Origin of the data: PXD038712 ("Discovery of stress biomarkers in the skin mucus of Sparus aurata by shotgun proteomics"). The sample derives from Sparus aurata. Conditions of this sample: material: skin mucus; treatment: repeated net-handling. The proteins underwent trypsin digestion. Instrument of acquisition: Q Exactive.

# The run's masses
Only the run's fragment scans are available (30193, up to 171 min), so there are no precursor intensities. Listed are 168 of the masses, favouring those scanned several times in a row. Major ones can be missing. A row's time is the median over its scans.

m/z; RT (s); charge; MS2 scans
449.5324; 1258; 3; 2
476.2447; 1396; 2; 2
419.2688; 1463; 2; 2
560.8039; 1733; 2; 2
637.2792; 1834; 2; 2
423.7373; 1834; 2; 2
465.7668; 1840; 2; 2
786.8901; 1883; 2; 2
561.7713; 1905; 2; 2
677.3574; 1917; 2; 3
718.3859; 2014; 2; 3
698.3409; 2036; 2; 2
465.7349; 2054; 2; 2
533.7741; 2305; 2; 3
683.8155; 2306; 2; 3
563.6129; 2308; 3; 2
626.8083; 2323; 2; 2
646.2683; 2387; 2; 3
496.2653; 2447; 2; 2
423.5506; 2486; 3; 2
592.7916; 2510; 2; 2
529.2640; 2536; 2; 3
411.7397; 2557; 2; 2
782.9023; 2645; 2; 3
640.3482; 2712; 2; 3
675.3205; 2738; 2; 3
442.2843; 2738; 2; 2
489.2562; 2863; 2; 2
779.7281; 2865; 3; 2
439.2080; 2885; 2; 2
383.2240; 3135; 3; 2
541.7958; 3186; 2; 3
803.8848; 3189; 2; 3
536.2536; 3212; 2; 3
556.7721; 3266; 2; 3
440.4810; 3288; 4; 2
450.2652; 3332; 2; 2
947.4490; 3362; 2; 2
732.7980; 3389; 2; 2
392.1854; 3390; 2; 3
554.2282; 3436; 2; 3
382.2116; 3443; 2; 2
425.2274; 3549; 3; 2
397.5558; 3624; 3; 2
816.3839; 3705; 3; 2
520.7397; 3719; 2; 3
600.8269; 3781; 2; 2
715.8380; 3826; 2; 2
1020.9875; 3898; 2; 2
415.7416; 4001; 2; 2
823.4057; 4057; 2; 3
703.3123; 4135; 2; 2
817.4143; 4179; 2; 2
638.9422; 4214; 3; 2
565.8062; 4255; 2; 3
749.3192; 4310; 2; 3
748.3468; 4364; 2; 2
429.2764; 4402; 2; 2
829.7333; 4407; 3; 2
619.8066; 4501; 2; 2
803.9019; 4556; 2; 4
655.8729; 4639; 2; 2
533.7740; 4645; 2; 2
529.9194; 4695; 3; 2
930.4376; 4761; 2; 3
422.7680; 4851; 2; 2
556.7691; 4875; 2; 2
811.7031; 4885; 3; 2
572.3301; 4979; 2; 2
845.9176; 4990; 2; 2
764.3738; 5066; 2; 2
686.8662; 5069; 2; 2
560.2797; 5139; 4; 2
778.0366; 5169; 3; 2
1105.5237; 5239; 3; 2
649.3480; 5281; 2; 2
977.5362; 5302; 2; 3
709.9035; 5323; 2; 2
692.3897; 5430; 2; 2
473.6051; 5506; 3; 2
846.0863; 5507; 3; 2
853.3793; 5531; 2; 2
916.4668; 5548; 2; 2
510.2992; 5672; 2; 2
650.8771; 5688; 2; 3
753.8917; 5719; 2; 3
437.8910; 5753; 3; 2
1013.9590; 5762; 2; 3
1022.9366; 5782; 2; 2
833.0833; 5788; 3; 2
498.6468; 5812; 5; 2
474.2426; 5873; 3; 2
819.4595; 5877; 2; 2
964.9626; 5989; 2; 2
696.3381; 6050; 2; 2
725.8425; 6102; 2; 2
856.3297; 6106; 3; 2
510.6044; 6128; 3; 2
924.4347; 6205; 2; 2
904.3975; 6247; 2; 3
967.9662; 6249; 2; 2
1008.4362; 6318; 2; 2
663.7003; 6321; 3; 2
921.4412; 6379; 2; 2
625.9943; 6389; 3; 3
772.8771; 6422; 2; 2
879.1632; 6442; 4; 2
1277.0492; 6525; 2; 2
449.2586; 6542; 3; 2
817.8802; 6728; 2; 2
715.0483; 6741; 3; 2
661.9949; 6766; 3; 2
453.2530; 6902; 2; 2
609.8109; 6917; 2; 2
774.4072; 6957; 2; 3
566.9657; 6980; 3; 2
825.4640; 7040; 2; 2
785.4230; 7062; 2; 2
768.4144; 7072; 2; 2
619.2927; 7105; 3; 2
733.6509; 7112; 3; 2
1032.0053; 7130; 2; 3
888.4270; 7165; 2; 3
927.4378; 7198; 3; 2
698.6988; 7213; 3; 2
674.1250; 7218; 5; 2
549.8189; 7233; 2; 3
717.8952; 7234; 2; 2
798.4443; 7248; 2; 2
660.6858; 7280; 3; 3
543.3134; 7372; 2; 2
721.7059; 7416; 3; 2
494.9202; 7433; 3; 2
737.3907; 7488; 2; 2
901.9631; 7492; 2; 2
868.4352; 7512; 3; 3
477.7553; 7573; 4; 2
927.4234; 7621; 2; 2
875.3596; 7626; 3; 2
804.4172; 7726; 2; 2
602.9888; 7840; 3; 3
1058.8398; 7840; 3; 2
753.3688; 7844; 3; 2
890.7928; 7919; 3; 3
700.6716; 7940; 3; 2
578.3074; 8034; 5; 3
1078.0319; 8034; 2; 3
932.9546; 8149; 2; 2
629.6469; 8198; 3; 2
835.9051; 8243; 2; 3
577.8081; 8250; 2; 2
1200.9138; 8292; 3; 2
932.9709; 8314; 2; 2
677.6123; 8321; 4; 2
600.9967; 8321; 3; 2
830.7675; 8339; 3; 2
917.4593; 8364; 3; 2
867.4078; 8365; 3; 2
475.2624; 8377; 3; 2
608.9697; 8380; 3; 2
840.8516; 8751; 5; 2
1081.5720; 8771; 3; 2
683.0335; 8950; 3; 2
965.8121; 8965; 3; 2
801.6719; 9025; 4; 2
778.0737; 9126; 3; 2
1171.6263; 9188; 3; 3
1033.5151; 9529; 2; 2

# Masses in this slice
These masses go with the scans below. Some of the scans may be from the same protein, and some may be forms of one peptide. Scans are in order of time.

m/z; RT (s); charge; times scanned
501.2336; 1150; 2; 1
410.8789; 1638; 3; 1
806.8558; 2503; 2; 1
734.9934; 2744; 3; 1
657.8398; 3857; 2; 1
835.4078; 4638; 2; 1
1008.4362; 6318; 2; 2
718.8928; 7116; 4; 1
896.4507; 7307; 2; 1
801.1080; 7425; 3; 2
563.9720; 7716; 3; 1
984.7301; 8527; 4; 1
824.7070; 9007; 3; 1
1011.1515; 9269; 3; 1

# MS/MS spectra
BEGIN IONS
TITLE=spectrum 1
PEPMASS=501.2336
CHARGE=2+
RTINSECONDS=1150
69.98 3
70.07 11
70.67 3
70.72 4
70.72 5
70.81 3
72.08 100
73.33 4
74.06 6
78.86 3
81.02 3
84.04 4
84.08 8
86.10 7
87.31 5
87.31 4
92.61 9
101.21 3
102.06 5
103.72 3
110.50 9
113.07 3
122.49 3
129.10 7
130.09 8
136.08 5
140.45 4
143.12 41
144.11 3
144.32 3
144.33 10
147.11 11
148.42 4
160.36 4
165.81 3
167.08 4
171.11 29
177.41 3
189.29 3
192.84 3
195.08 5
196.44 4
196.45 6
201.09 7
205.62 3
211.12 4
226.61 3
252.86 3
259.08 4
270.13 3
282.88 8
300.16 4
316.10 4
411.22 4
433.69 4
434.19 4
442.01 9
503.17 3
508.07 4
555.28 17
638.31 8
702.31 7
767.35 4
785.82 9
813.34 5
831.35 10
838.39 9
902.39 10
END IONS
Interpretation: VAEM(+15.99)GSTYK (99%)
Matched peaks: y1+ (147.11), y3+ (411.22), y5+ (555.28), y6+ (702.31), y7+ (831.35), y8+ (902.39), b2+ (171.11), b3+ (300.16), y1-H2O+ (129.10), y1-NH3+ (130.09), y6-CH4SO+ (638.31), y7-CH4SO+ (767.35), y7-H2O+ (813.34), y8-CH4SO+ (838.39), a2+ (143.12), AE internal (201.09), imm. V (72.08), imm. T (74.06), imm. E-H2O (84.04), imm. K-NH3 (84.08), imm. E (102.06), imm. Y (136.08)

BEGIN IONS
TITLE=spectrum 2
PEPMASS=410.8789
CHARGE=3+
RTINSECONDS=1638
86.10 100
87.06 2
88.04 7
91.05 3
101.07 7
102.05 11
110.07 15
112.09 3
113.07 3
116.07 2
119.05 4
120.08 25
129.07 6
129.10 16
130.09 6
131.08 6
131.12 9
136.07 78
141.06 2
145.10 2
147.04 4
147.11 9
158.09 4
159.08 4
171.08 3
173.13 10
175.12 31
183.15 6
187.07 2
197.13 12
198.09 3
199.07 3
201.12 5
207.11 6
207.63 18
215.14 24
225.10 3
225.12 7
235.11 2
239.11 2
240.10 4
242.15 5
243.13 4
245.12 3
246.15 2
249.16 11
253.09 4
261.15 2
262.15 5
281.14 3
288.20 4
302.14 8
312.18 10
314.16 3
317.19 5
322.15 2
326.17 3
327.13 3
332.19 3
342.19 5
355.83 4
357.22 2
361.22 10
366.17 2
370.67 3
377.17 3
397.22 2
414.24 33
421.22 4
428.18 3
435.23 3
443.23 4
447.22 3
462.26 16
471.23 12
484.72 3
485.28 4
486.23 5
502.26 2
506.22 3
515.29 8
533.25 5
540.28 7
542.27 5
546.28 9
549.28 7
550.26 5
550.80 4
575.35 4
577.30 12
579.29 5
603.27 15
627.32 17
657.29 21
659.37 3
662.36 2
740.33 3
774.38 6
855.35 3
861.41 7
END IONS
Interpretation: IQQSFSEVHR (99%)
Matched peaks: y1+ (175.12), y2+ (312.18), y4+ (540.28), y5+ (627.32), y5++ (314.16), y6+ (774.38), y7+ (861.41), b2+ (242.15), y1-NH3+ (158.09), y8-H2O++ (486.23), y9-H2O++ (550.26), b2-NH3+ (225.12), EVH internal (366.17), imm. L/I (86.10), imm. Q (101.07), imm. E (102.05), imm. H (110.07), imm. R-NH3 (112.09), imm. F (120.08)
Probable second peptide in the scan: YPIDHPESDR, 3+, precursor 410.19. Ions: y3+ (377.17), y4+ (506.22), y5+ (603.27), y6+ (740.33), y7+ (855.35)

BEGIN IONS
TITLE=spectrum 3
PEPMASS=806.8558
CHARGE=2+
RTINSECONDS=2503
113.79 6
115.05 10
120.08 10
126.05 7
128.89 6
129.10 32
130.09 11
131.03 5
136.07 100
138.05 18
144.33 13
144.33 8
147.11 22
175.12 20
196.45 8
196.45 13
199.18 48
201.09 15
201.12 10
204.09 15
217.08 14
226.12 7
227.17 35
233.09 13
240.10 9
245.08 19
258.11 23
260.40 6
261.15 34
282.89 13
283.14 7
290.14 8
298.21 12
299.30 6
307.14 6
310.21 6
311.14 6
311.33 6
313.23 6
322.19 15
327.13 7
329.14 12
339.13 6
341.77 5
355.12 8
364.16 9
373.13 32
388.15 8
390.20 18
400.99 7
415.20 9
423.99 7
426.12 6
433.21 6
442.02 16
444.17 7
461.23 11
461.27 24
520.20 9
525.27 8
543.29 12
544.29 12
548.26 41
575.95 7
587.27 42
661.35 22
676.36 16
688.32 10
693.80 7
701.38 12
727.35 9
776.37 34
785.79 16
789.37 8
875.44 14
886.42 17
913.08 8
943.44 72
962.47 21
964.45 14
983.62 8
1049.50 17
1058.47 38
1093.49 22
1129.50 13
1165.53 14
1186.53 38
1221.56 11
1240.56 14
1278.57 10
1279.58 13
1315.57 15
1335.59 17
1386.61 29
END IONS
Interpretation: DEQFEQC(+57.02)SQSLNK (90%)
Matched peaks: y1+ (147.11), y2+ (261.15), y4+ (461.27), y6+ (676.36), y8+ (964.45), y9+ (1093.49), y10+ (1240.56), b2+ (245.08), b3+ (373.13), b4+ (520.20), y1-H2O+ (129.10), y1-NH3+ (130.09), b3-H2O+ (355.12), a2+ (217.08), imm. F (120.08)

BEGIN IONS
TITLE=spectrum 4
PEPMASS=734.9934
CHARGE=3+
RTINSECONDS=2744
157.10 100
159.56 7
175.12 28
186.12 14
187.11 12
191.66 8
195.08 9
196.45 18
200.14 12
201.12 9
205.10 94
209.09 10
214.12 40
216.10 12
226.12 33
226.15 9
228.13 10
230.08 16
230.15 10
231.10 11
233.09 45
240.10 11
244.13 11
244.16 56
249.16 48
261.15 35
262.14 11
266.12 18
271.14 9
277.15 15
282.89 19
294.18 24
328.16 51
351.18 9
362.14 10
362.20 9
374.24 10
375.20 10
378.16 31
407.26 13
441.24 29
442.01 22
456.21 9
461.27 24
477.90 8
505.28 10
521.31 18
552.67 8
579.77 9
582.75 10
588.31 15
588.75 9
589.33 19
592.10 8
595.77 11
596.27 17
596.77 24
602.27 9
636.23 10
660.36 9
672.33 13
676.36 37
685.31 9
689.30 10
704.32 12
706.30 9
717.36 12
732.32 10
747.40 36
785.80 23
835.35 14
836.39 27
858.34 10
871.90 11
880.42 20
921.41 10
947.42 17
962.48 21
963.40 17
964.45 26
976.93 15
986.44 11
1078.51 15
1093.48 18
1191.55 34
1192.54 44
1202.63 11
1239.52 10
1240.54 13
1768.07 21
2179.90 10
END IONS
Compared with scan 3, the neutral mass is about 590.26 Da heavier. Recurring here: that scan's y2+, y4+, y6+, y8+ and y9+. Shifted by that mass: scan 3's b2+ to 835.35 (b7+ here), b3+ to 963.40 (b8+ here).
Interpretation: TMETKDEQFEQC(+57.02)SQSLNK (99%)
Matched peaks: y2+ (261.15), y3+ (374.24), y4+ (461.27), y5+ (589.33), y6+ (676.36), y7+ (836.39), y8+ (964.45), y9+ (1093.48), y15++ (921.41), b2+ (233.09), b3+ (362.14), b6+ (706.30), b7+ (835.35), b8+ (963.40), b10+ (1239.52), y2-NH3+ (244.13), y8-NH3+ (947.42), y16-H2O++ (976.93), a2+ (205.10)

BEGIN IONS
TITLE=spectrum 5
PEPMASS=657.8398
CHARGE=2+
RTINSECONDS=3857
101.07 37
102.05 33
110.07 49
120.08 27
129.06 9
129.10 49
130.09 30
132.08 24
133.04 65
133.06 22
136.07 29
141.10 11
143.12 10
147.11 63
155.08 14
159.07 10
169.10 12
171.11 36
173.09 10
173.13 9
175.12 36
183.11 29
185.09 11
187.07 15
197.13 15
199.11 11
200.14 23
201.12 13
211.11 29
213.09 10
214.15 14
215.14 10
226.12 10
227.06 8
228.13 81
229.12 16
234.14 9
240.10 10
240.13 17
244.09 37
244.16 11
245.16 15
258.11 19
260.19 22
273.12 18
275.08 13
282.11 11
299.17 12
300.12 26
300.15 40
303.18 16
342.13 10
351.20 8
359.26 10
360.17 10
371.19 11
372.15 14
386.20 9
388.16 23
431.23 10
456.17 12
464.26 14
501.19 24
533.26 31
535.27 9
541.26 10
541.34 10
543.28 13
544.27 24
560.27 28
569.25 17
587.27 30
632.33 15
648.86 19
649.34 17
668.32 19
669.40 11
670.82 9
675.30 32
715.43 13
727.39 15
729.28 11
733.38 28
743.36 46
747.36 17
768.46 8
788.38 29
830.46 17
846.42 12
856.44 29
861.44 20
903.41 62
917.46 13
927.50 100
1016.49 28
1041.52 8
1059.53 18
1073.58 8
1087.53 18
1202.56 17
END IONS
Interpretation: LNC(+57.02)PDENLVIK (99%)
Matched peaks: y1+ (147.11), y2+ (260.19), y3+ (359.26), y6+ (715.43), y7+ (830.46), y8+ (927.50), y8++ (464.26), y9+ (1087.53), y9++ (544.27), b2+ (228.13), b3+ (388.16), b6+ (729.28), y1-H2O+ (129.10), y1-NH3+ (130.09), y9-H2O++ (535.27), b2-NH3+ (211.11), a2+ (200.14), a3+ (360.17), PDE internal (342.13), PDEN internal (456.17), PDENL internal (569.25), PDENLV internal (668.32), imm. E (102.05), imm. C(cam) (133.04)
Probable second peptide in the scan: DQQELPSDPTQTVTEQR, 3+, precursor 657.98. Ions: y1+ (175.12), b2+ (244.09), y2+ (303.18), b3+ (372.15), b4+ (501.19), y4+ (533.26), y5+ (632.33), y6+ (733.38), y7+ (861.44), y9+ (1059.53)

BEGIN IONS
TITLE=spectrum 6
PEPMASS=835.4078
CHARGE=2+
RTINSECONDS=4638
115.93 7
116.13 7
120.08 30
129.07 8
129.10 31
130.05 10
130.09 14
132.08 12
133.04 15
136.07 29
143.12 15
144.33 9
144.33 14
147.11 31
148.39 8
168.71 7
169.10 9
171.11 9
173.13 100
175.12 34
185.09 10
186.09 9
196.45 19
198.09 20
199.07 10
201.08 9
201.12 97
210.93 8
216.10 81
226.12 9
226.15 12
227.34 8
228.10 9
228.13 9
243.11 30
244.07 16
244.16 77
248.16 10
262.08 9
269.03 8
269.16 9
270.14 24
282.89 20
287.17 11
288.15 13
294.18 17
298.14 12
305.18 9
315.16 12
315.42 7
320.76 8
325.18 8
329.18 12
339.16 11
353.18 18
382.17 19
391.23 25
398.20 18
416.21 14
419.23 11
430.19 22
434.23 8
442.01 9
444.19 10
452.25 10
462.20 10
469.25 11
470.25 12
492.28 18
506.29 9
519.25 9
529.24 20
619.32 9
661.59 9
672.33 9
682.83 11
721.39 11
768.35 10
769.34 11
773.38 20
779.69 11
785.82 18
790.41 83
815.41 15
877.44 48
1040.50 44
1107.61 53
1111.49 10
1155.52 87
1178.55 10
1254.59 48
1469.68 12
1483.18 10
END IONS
Interpretation: none found

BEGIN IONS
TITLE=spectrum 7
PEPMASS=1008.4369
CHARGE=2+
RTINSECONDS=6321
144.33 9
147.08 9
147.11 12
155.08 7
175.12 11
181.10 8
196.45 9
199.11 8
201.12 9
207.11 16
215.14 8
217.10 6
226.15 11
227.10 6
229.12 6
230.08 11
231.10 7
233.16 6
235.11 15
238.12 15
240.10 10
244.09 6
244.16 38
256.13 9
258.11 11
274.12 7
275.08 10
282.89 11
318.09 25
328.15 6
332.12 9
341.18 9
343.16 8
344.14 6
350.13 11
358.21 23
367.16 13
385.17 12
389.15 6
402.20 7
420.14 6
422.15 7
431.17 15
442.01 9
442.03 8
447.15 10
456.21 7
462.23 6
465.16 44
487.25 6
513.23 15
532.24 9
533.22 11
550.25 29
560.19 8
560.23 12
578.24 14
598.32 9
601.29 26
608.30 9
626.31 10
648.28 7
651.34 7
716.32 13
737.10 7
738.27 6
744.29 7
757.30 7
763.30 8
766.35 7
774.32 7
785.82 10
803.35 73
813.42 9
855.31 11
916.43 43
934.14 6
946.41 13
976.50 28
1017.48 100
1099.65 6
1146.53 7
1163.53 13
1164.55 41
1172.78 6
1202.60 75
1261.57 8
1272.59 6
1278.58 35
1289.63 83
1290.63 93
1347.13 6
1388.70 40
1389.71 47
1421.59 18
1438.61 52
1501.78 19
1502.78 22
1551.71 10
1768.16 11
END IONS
Interpretation: FSDDLC(+57.02)NFTLSDNENPK (99%)
Matched peaks: y1+ (147.11), y2+ (244.16), y3+ (358.21), y4+ (487.25), y5+ (601.29), y6+ (716.32), y7+ (803.35), y8+ (916.43), y9+ (1017.48), y10+ (1164.55), y11+ (1278.58), y12+ (1438.61), y13+ (1551.71), b2+ (235.11), b3+ (350.13), b4+ (465.16), b5+ (578.24), b6+ (738.27), y2-H2O+ (226.15), y3-NH3+ (341.18), y10-H2O+ (1146.53), y12-NH3+ (1421.59), b2-H2O+ (217.10), b3-H2O+ (332.12), b4-H2O+ (447.15), b5-H2O+ (560.23), a2+ (207.11), a5+ (550.25), SDD internal (318.09), DDL internal (344.14), DLC(+57.02) internal (389.15), C(+57.02)NF internal (422.15), SDDL internal (431.17)
Probable second peptide in the scan: GPTEQLVSPEPEVYAIER, 2+, precursor 1007.52. Ions: b2+ (155.08), y1+ (175.12), b3+ (256.13), b4+ (385.17), b5+ (513.23), b6+ (626.31), y5+ (651.34), y8+ (976.50), y10+ (1202.60), y11+ (1289.63), y12+ (1388.70), y13+ (1501.78)

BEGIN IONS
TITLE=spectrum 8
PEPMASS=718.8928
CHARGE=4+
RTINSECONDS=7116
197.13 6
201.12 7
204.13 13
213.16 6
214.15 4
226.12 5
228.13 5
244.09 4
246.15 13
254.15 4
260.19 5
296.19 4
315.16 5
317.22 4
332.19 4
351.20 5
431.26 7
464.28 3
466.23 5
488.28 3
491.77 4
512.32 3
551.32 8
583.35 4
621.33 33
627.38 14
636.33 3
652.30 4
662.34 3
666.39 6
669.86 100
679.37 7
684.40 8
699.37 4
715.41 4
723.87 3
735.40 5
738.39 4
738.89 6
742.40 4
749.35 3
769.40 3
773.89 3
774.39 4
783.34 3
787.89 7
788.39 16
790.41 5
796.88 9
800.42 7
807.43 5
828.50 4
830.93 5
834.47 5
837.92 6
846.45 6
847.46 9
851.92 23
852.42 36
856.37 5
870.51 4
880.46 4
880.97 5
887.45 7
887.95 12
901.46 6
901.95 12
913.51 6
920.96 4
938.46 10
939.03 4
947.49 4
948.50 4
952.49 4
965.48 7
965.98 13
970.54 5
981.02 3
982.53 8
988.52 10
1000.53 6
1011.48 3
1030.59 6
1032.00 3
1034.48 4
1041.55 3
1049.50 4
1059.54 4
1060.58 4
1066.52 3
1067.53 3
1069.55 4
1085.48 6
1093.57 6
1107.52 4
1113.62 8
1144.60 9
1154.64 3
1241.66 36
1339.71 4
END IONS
Interpretation: VTDRNITLSLVANPSHLEAVDPVVQGK (99%)
Matched peaks: y2+ (204.13), y3+ (332.19), y4+ (431.26), y6+ (627.38), y7+ (742.40), y10+ (1041.55), y11+ (1154.64), y14++ (738.39), y16++ (830.93), y17++ (880.46), b2+ (201.12), b6+ (699.37), b7+ (800.42), b8+ (913.51), b9+ (1000.53), b10+ (1113.62), b18++ (981.02), y3-NH3+ (315.16), b9-H2O+ (982.53), b9-H2O++ (491.77), y14++ M+1 (738.89), y17++ M+1 (880.97)

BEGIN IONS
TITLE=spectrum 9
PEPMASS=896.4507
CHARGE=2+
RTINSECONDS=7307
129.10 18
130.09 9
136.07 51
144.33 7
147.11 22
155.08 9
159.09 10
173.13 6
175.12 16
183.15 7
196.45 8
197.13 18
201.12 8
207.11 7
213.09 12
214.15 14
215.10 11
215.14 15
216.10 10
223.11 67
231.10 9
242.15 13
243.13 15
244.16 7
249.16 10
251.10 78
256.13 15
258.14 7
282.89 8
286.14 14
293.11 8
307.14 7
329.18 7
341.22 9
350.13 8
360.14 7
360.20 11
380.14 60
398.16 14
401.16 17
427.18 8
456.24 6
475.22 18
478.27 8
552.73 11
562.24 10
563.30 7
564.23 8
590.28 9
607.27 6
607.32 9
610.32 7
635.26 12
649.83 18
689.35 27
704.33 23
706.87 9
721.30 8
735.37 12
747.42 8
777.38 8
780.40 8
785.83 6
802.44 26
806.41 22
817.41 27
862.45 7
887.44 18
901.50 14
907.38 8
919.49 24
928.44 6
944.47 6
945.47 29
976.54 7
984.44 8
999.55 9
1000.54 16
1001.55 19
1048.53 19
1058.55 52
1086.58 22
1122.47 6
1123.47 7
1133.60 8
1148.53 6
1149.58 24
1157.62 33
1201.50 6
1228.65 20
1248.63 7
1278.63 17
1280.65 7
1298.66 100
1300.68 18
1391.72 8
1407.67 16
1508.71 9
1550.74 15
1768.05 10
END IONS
Interpretation: DGLDYAVLQLNTEGQR (99%)
Matched peaks: y1+ (175.12), y3+ (360.20), y5+ (590.28), y6+ (704.33), y7+ (817.41), y8+ (945.47), y9+ (1058.55), y10+ (1157.62), y11+ (1228.65), y12+ (1391.72), b3+ (286.14), b4+ (401.16), b5+ (564.23), b6+ (635.26), y8-NH3+ (928.44), a3+ (258.14), a6+ (607.27), p-H2O++ (887.44), LNT internal (329.18), VLQ internal (341.22), DYA internal (350.13), imm. Y (136.07)
Probable second peptide in the scan: VDATEETELAQEFGVR, 2+, precursor 897.43. Ions: b2+ (215.10), y4+ (478.27), y5+ (607.32), y6+ (735.37), y7+ (806.41), y8+ (919.49), y9+ (1048.53), y10+ (1149.58), y11+ (1278.63), y12+ (1407.67), y13+ (1508.71)

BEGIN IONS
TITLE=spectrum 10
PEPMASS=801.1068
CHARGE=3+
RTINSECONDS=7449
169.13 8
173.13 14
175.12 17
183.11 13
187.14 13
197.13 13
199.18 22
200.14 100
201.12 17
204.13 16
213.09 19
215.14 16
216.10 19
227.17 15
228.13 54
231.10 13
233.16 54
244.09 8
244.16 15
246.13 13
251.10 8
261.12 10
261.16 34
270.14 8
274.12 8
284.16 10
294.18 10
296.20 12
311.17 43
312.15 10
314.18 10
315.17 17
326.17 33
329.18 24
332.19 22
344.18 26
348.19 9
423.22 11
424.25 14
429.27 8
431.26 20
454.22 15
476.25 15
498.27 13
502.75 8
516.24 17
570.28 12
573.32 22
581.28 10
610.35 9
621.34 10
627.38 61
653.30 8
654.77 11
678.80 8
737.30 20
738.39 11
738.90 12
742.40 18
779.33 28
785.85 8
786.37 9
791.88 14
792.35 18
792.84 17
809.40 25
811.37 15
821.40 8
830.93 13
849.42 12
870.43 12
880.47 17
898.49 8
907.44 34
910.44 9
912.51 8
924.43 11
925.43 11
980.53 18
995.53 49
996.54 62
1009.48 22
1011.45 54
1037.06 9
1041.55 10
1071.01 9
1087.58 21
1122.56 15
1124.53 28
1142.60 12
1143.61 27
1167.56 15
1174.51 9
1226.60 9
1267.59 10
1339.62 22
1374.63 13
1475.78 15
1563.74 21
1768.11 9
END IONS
Against scan 8, the neutral mass is about 471.24 Da lighter. Recurring here: scan 8's y3+, y4+, y6+, y7+, y10+, y14++, y16++ and y17++. Shifted by that mass: that scan's b6+ to 228.13 (b2+ here), b7+ to 329.18 (b3+ here).
Interpretation: NITLSLVANPSHLEAVDPVVQGK (99%)
Matched peaks: y2+ (204.13), y3+ (332.19), y4+ (431.26), y6+ (627.38), y7+ (742.40), y9+ (912.51), y10+ (1041.55), y14+ (1475.78), y14++ (738.39), y16++ (830.93), y17++ (880.47), y19++ (980.53), y20++ (1037.06), y21++ (1087.58), b2+ (228.13), b3+ (329.18), y3-H2O+ (314.18), y3-NH3+ (315.17), y6-NH3+ (610.35), b3-H2O+ (311.17), b3-NH3+ (312.15), b4-H2O+ (424.25), a2+ (200.14), PVV internal (296.20), y14++ M+1 (738.90)

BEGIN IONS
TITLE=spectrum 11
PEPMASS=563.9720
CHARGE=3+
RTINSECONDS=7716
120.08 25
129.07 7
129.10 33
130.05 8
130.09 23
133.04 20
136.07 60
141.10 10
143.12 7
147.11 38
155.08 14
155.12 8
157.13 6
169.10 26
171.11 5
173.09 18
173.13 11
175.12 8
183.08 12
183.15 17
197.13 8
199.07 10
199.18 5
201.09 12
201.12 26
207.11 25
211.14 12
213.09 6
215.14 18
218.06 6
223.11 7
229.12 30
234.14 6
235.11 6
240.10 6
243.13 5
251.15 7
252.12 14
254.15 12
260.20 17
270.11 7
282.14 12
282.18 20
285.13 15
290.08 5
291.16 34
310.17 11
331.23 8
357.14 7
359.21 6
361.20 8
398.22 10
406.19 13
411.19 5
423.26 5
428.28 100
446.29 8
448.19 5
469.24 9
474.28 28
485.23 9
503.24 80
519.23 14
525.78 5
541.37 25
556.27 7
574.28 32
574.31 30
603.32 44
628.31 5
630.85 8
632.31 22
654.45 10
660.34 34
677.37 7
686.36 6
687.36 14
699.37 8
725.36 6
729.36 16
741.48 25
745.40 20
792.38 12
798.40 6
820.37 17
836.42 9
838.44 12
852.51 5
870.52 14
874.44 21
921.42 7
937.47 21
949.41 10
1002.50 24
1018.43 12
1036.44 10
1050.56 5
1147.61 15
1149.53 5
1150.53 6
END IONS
Interpretation: RFGLEGC(+57.02)ESLIPALK (99%)
Matched peaks: y1+ (147.11), y2+ (260.20), y3+ (331.23), y4+ (428.28), y5+ (541.37), y6+ (654.45), y7+ (741.48), y8+ (870.52), b3+ (361.20), b4+ (474.28), b5+ (603.32), b6+ (660.34), b7+ (820.37), b8+ (949.41), b9+ (1036.44), b10+ (1149.53), y1-H2O+ (129.10), y1-NH3+ (130.09), y8-H2O+ (852.51), b9-H2O+ (1018.43), a4+ (446.29), a7+ (792.38), a8+ (921.42), IPA internal (282.18), imm. F (120.08), imm. C(cam) (133.04), b10+ M+1 (1150.53)
Probable second peptide in the scan: AYFHLLEQIAPDGSK, 3+, precursor 563.63. Ions: y2+ (234.14), b2+ (235.11), y3+ (291.16), y4+ (406.19), y5+ (503.24), b4+ (519.23), y6+ (574.28), b5+ (632.31), y7+ (687.36), b6+ (745.40), b7+ (874.44), b8+ (1002.50)

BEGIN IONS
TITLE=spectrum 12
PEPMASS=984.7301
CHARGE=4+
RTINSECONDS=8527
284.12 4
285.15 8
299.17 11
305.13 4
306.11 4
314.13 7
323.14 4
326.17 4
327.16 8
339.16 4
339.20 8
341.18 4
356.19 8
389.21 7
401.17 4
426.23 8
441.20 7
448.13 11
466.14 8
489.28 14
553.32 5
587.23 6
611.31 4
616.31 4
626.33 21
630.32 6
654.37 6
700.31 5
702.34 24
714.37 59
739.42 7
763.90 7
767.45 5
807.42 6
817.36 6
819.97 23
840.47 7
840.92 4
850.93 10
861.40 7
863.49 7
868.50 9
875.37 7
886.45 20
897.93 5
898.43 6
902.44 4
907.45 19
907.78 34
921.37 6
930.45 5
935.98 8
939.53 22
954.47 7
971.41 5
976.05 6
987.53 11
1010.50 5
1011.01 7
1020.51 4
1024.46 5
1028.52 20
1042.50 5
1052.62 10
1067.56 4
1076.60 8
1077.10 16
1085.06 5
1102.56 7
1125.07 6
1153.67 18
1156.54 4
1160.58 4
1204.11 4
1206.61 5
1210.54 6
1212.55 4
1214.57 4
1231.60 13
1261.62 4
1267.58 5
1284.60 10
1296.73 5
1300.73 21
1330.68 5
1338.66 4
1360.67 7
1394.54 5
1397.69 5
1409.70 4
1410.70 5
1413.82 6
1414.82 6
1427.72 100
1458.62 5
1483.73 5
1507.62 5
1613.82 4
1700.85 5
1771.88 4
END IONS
Interpretation: SMSC(+57.02)P(+15.99)STGLTEENLNQIGQVASSVPVEDFTIHGGLSR via the M+2 peak (90%)
Matched peaks: y5+ (489.28), y6+ (626.33), y7+ (739.42), y8+ (840.47), y9+ (987.53), y10+ (1102.56), y11+ (1231.60), y11++ (616.31), y12+ (1330.68), y13+ (1427.72), y13++ (714.37), y14++ (763.90), y15+ (1613.82), y15++ (807.42), y16+ (1700.85), y16++ (850.93), y17+ (1771.88), y17++ (886.45), y18++ (935.98), y20++ (1028.52), y21++ (1085.06), b3+ (306.11), b4+ (466.14), y11-NH3+ (1214.57), y13-H2O+ (1409.70), y13-NH3+ (1410.70), b4-H2O+ (448.13), GQV internal (285.15), QIG internal (299.17), PVE internal (326.17), LNQ internal (356.19), PVED internal (441.20)

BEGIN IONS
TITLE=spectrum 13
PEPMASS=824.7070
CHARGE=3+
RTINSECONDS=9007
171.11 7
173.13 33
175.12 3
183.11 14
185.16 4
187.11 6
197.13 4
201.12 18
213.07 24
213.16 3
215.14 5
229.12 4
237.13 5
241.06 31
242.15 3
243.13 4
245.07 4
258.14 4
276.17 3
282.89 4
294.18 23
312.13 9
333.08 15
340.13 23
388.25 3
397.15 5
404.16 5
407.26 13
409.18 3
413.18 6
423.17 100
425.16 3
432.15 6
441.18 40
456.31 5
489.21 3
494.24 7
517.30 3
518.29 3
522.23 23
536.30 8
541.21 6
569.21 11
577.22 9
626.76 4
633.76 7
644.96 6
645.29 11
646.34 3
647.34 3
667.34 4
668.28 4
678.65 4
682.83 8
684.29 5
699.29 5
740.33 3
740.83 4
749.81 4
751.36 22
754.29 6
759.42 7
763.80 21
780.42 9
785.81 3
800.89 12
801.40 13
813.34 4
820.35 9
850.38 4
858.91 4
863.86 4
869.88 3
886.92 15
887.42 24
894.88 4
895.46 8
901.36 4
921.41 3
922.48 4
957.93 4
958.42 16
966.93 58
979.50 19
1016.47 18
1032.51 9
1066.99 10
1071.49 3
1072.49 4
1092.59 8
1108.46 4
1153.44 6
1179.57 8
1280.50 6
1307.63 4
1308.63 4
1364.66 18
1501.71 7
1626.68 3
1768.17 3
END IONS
Interpretation: C(+39.99)PVTVC(+57.02)GDVHGQFHDLMELFK (75%)
Matched peaks: y2+ (294.18), y3+ (407.26), y4+ (536.30), y5+ (667.34), y6+ (780.42), y7+ (895.46), y8+ (1032.51), y9+ (1179.57), y10+ (1307.63), y11+ (1364.66), y11++ (682.83), y12+ (1501.71), y12++ (751.36), y13++ (800.89), y15++ (886.92), y16++ (966.93), y17++ (1016.47), y18++ (1066.99), b2+ (241.06), b3+ (340.13), b4+ (441.18), y2-H2O+ (276.17), y4-H2O+ (518.29), y16-H2O++ (957.93), y16-NH3++ (958.42), b4-H2O+ (423.17), b5-H2O+ (522.23), a2+ (213.07), a3+ (312.13), a4+ (413.18), VT-CO internal (173.13), VT-H2O internal (183.11), PV internal (197.13), VT internal (201.12), EL-CO internal (215.14), DL internal (229.12), VH internal (237.13), EL internal (243.13), C(+57.02)GD internal (333.08), GDVH internal (409.18), VC(+57.02)GD internal (432.15), y13++ M+1 (801.40), y15++ M+1 (887.42), y10+ M+1 (1308.63)

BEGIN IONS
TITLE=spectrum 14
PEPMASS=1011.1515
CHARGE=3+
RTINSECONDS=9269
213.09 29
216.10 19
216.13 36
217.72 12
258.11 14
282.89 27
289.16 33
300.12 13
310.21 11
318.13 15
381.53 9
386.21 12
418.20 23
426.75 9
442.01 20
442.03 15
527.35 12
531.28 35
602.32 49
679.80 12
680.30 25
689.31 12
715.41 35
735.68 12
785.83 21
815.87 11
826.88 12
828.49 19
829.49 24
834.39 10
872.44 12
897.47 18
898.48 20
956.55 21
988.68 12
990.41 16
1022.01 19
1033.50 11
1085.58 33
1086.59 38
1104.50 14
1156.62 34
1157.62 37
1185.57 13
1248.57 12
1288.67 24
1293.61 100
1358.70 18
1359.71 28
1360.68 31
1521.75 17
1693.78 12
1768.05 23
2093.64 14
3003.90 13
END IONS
Interpretation: (+42.01)-STSKSNM(+15.99)SDLGQSLYAM(+15.99)AEQLIALENR (90%)
Matched peaks: y2+ (289.16), y3+ (418.20), y4+ (531.28), y5+ (602.32), y6+ (715.41), y7+ (828.49), y8+ (956.55), y9+ (1085.58), y10+ (1156.62), y23++ (1293.61), b3+ (318.13), b2-H2O+ (213.09), b3-H2O+ (300.12), y9+ M+1 (1086.59), y10+ M+1 (1157.62)

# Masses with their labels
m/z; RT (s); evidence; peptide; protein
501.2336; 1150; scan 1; VAEM(+15.99)GSTYK; Protein FAM111A-like (A0A671UJ99)
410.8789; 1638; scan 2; IQQSFSEVHR; Protein FAM111A-like (A0A671UJ99)
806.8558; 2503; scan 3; DEQFEQC(+57.02)SQSLNK; bin2b
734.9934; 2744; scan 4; TMETKDEQFEQC(+57.02)SQSLNK; bin2b
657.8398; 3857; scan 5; LNC(+57.02)PDENLVIK; Protein FAM111A-like (A0A671UJ99)
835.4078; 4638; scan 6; unknown; -
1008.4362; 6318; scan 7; FSDDLC(+57.02)NFTLSDNENPK; Protein FAM111A-like (A0A671UJ99)
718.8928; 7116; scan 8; VTDRNITLSLVANPSHLEAVDPVVQGK; OGDH
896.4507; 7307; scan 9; DGLDYAVLQLNTEGQR; Protein FAM111A-like (A0A671UJ99)
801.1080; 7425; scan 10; NITLSLVANPSHLEAVDPVVQGK; OGDH
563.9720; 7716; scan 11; RFGLEGC(+57.02)ESLIPALK; OGDH
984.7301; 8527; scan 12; SMSC(+57.02)P(+15.99)STGLTEENLNQIGQVASSVPVEDFTIHGGLSR via the M+2 peak; OGDH
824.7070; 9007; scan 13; C(+39.99)PVTVC(+57.02)GDVHGQFHDLMELFK (uncertain); Serine/threonine-protein phosphatase (A0A671UL29), if the peptide is right
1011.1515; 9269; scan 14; (+42.01)-STSKSNM(+15.99)SDLGQSLYAM(+15.99)AEQLIALENR; a variant or close relative of Complement C1q-like protein 4 (A0A671W0Q7)

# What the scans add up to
- Scans 1, 2, 5, 7 and 9: 5 peptides of Protein FAM111A-like (LOC115589220, A0A671UJ99). These scans cover residues 55-65, 165-181, 296-305, 389-404 and 490-498 of its 580 residues.
- Scans 3 and 4: 2 peptides of Bridging integrator 2b (bin2b, A0A671V3D0). These scans cover residues 39-56 of its 568 residues.
- Scans 8, 10, 11 and 12: 4 peptides of 2-oxoglutarate dehydrogenase complex component E1 (OGDH, A0A671TLU4). These scans cover residues 272-286, 356-382 and 596-632 of its 1018 residues.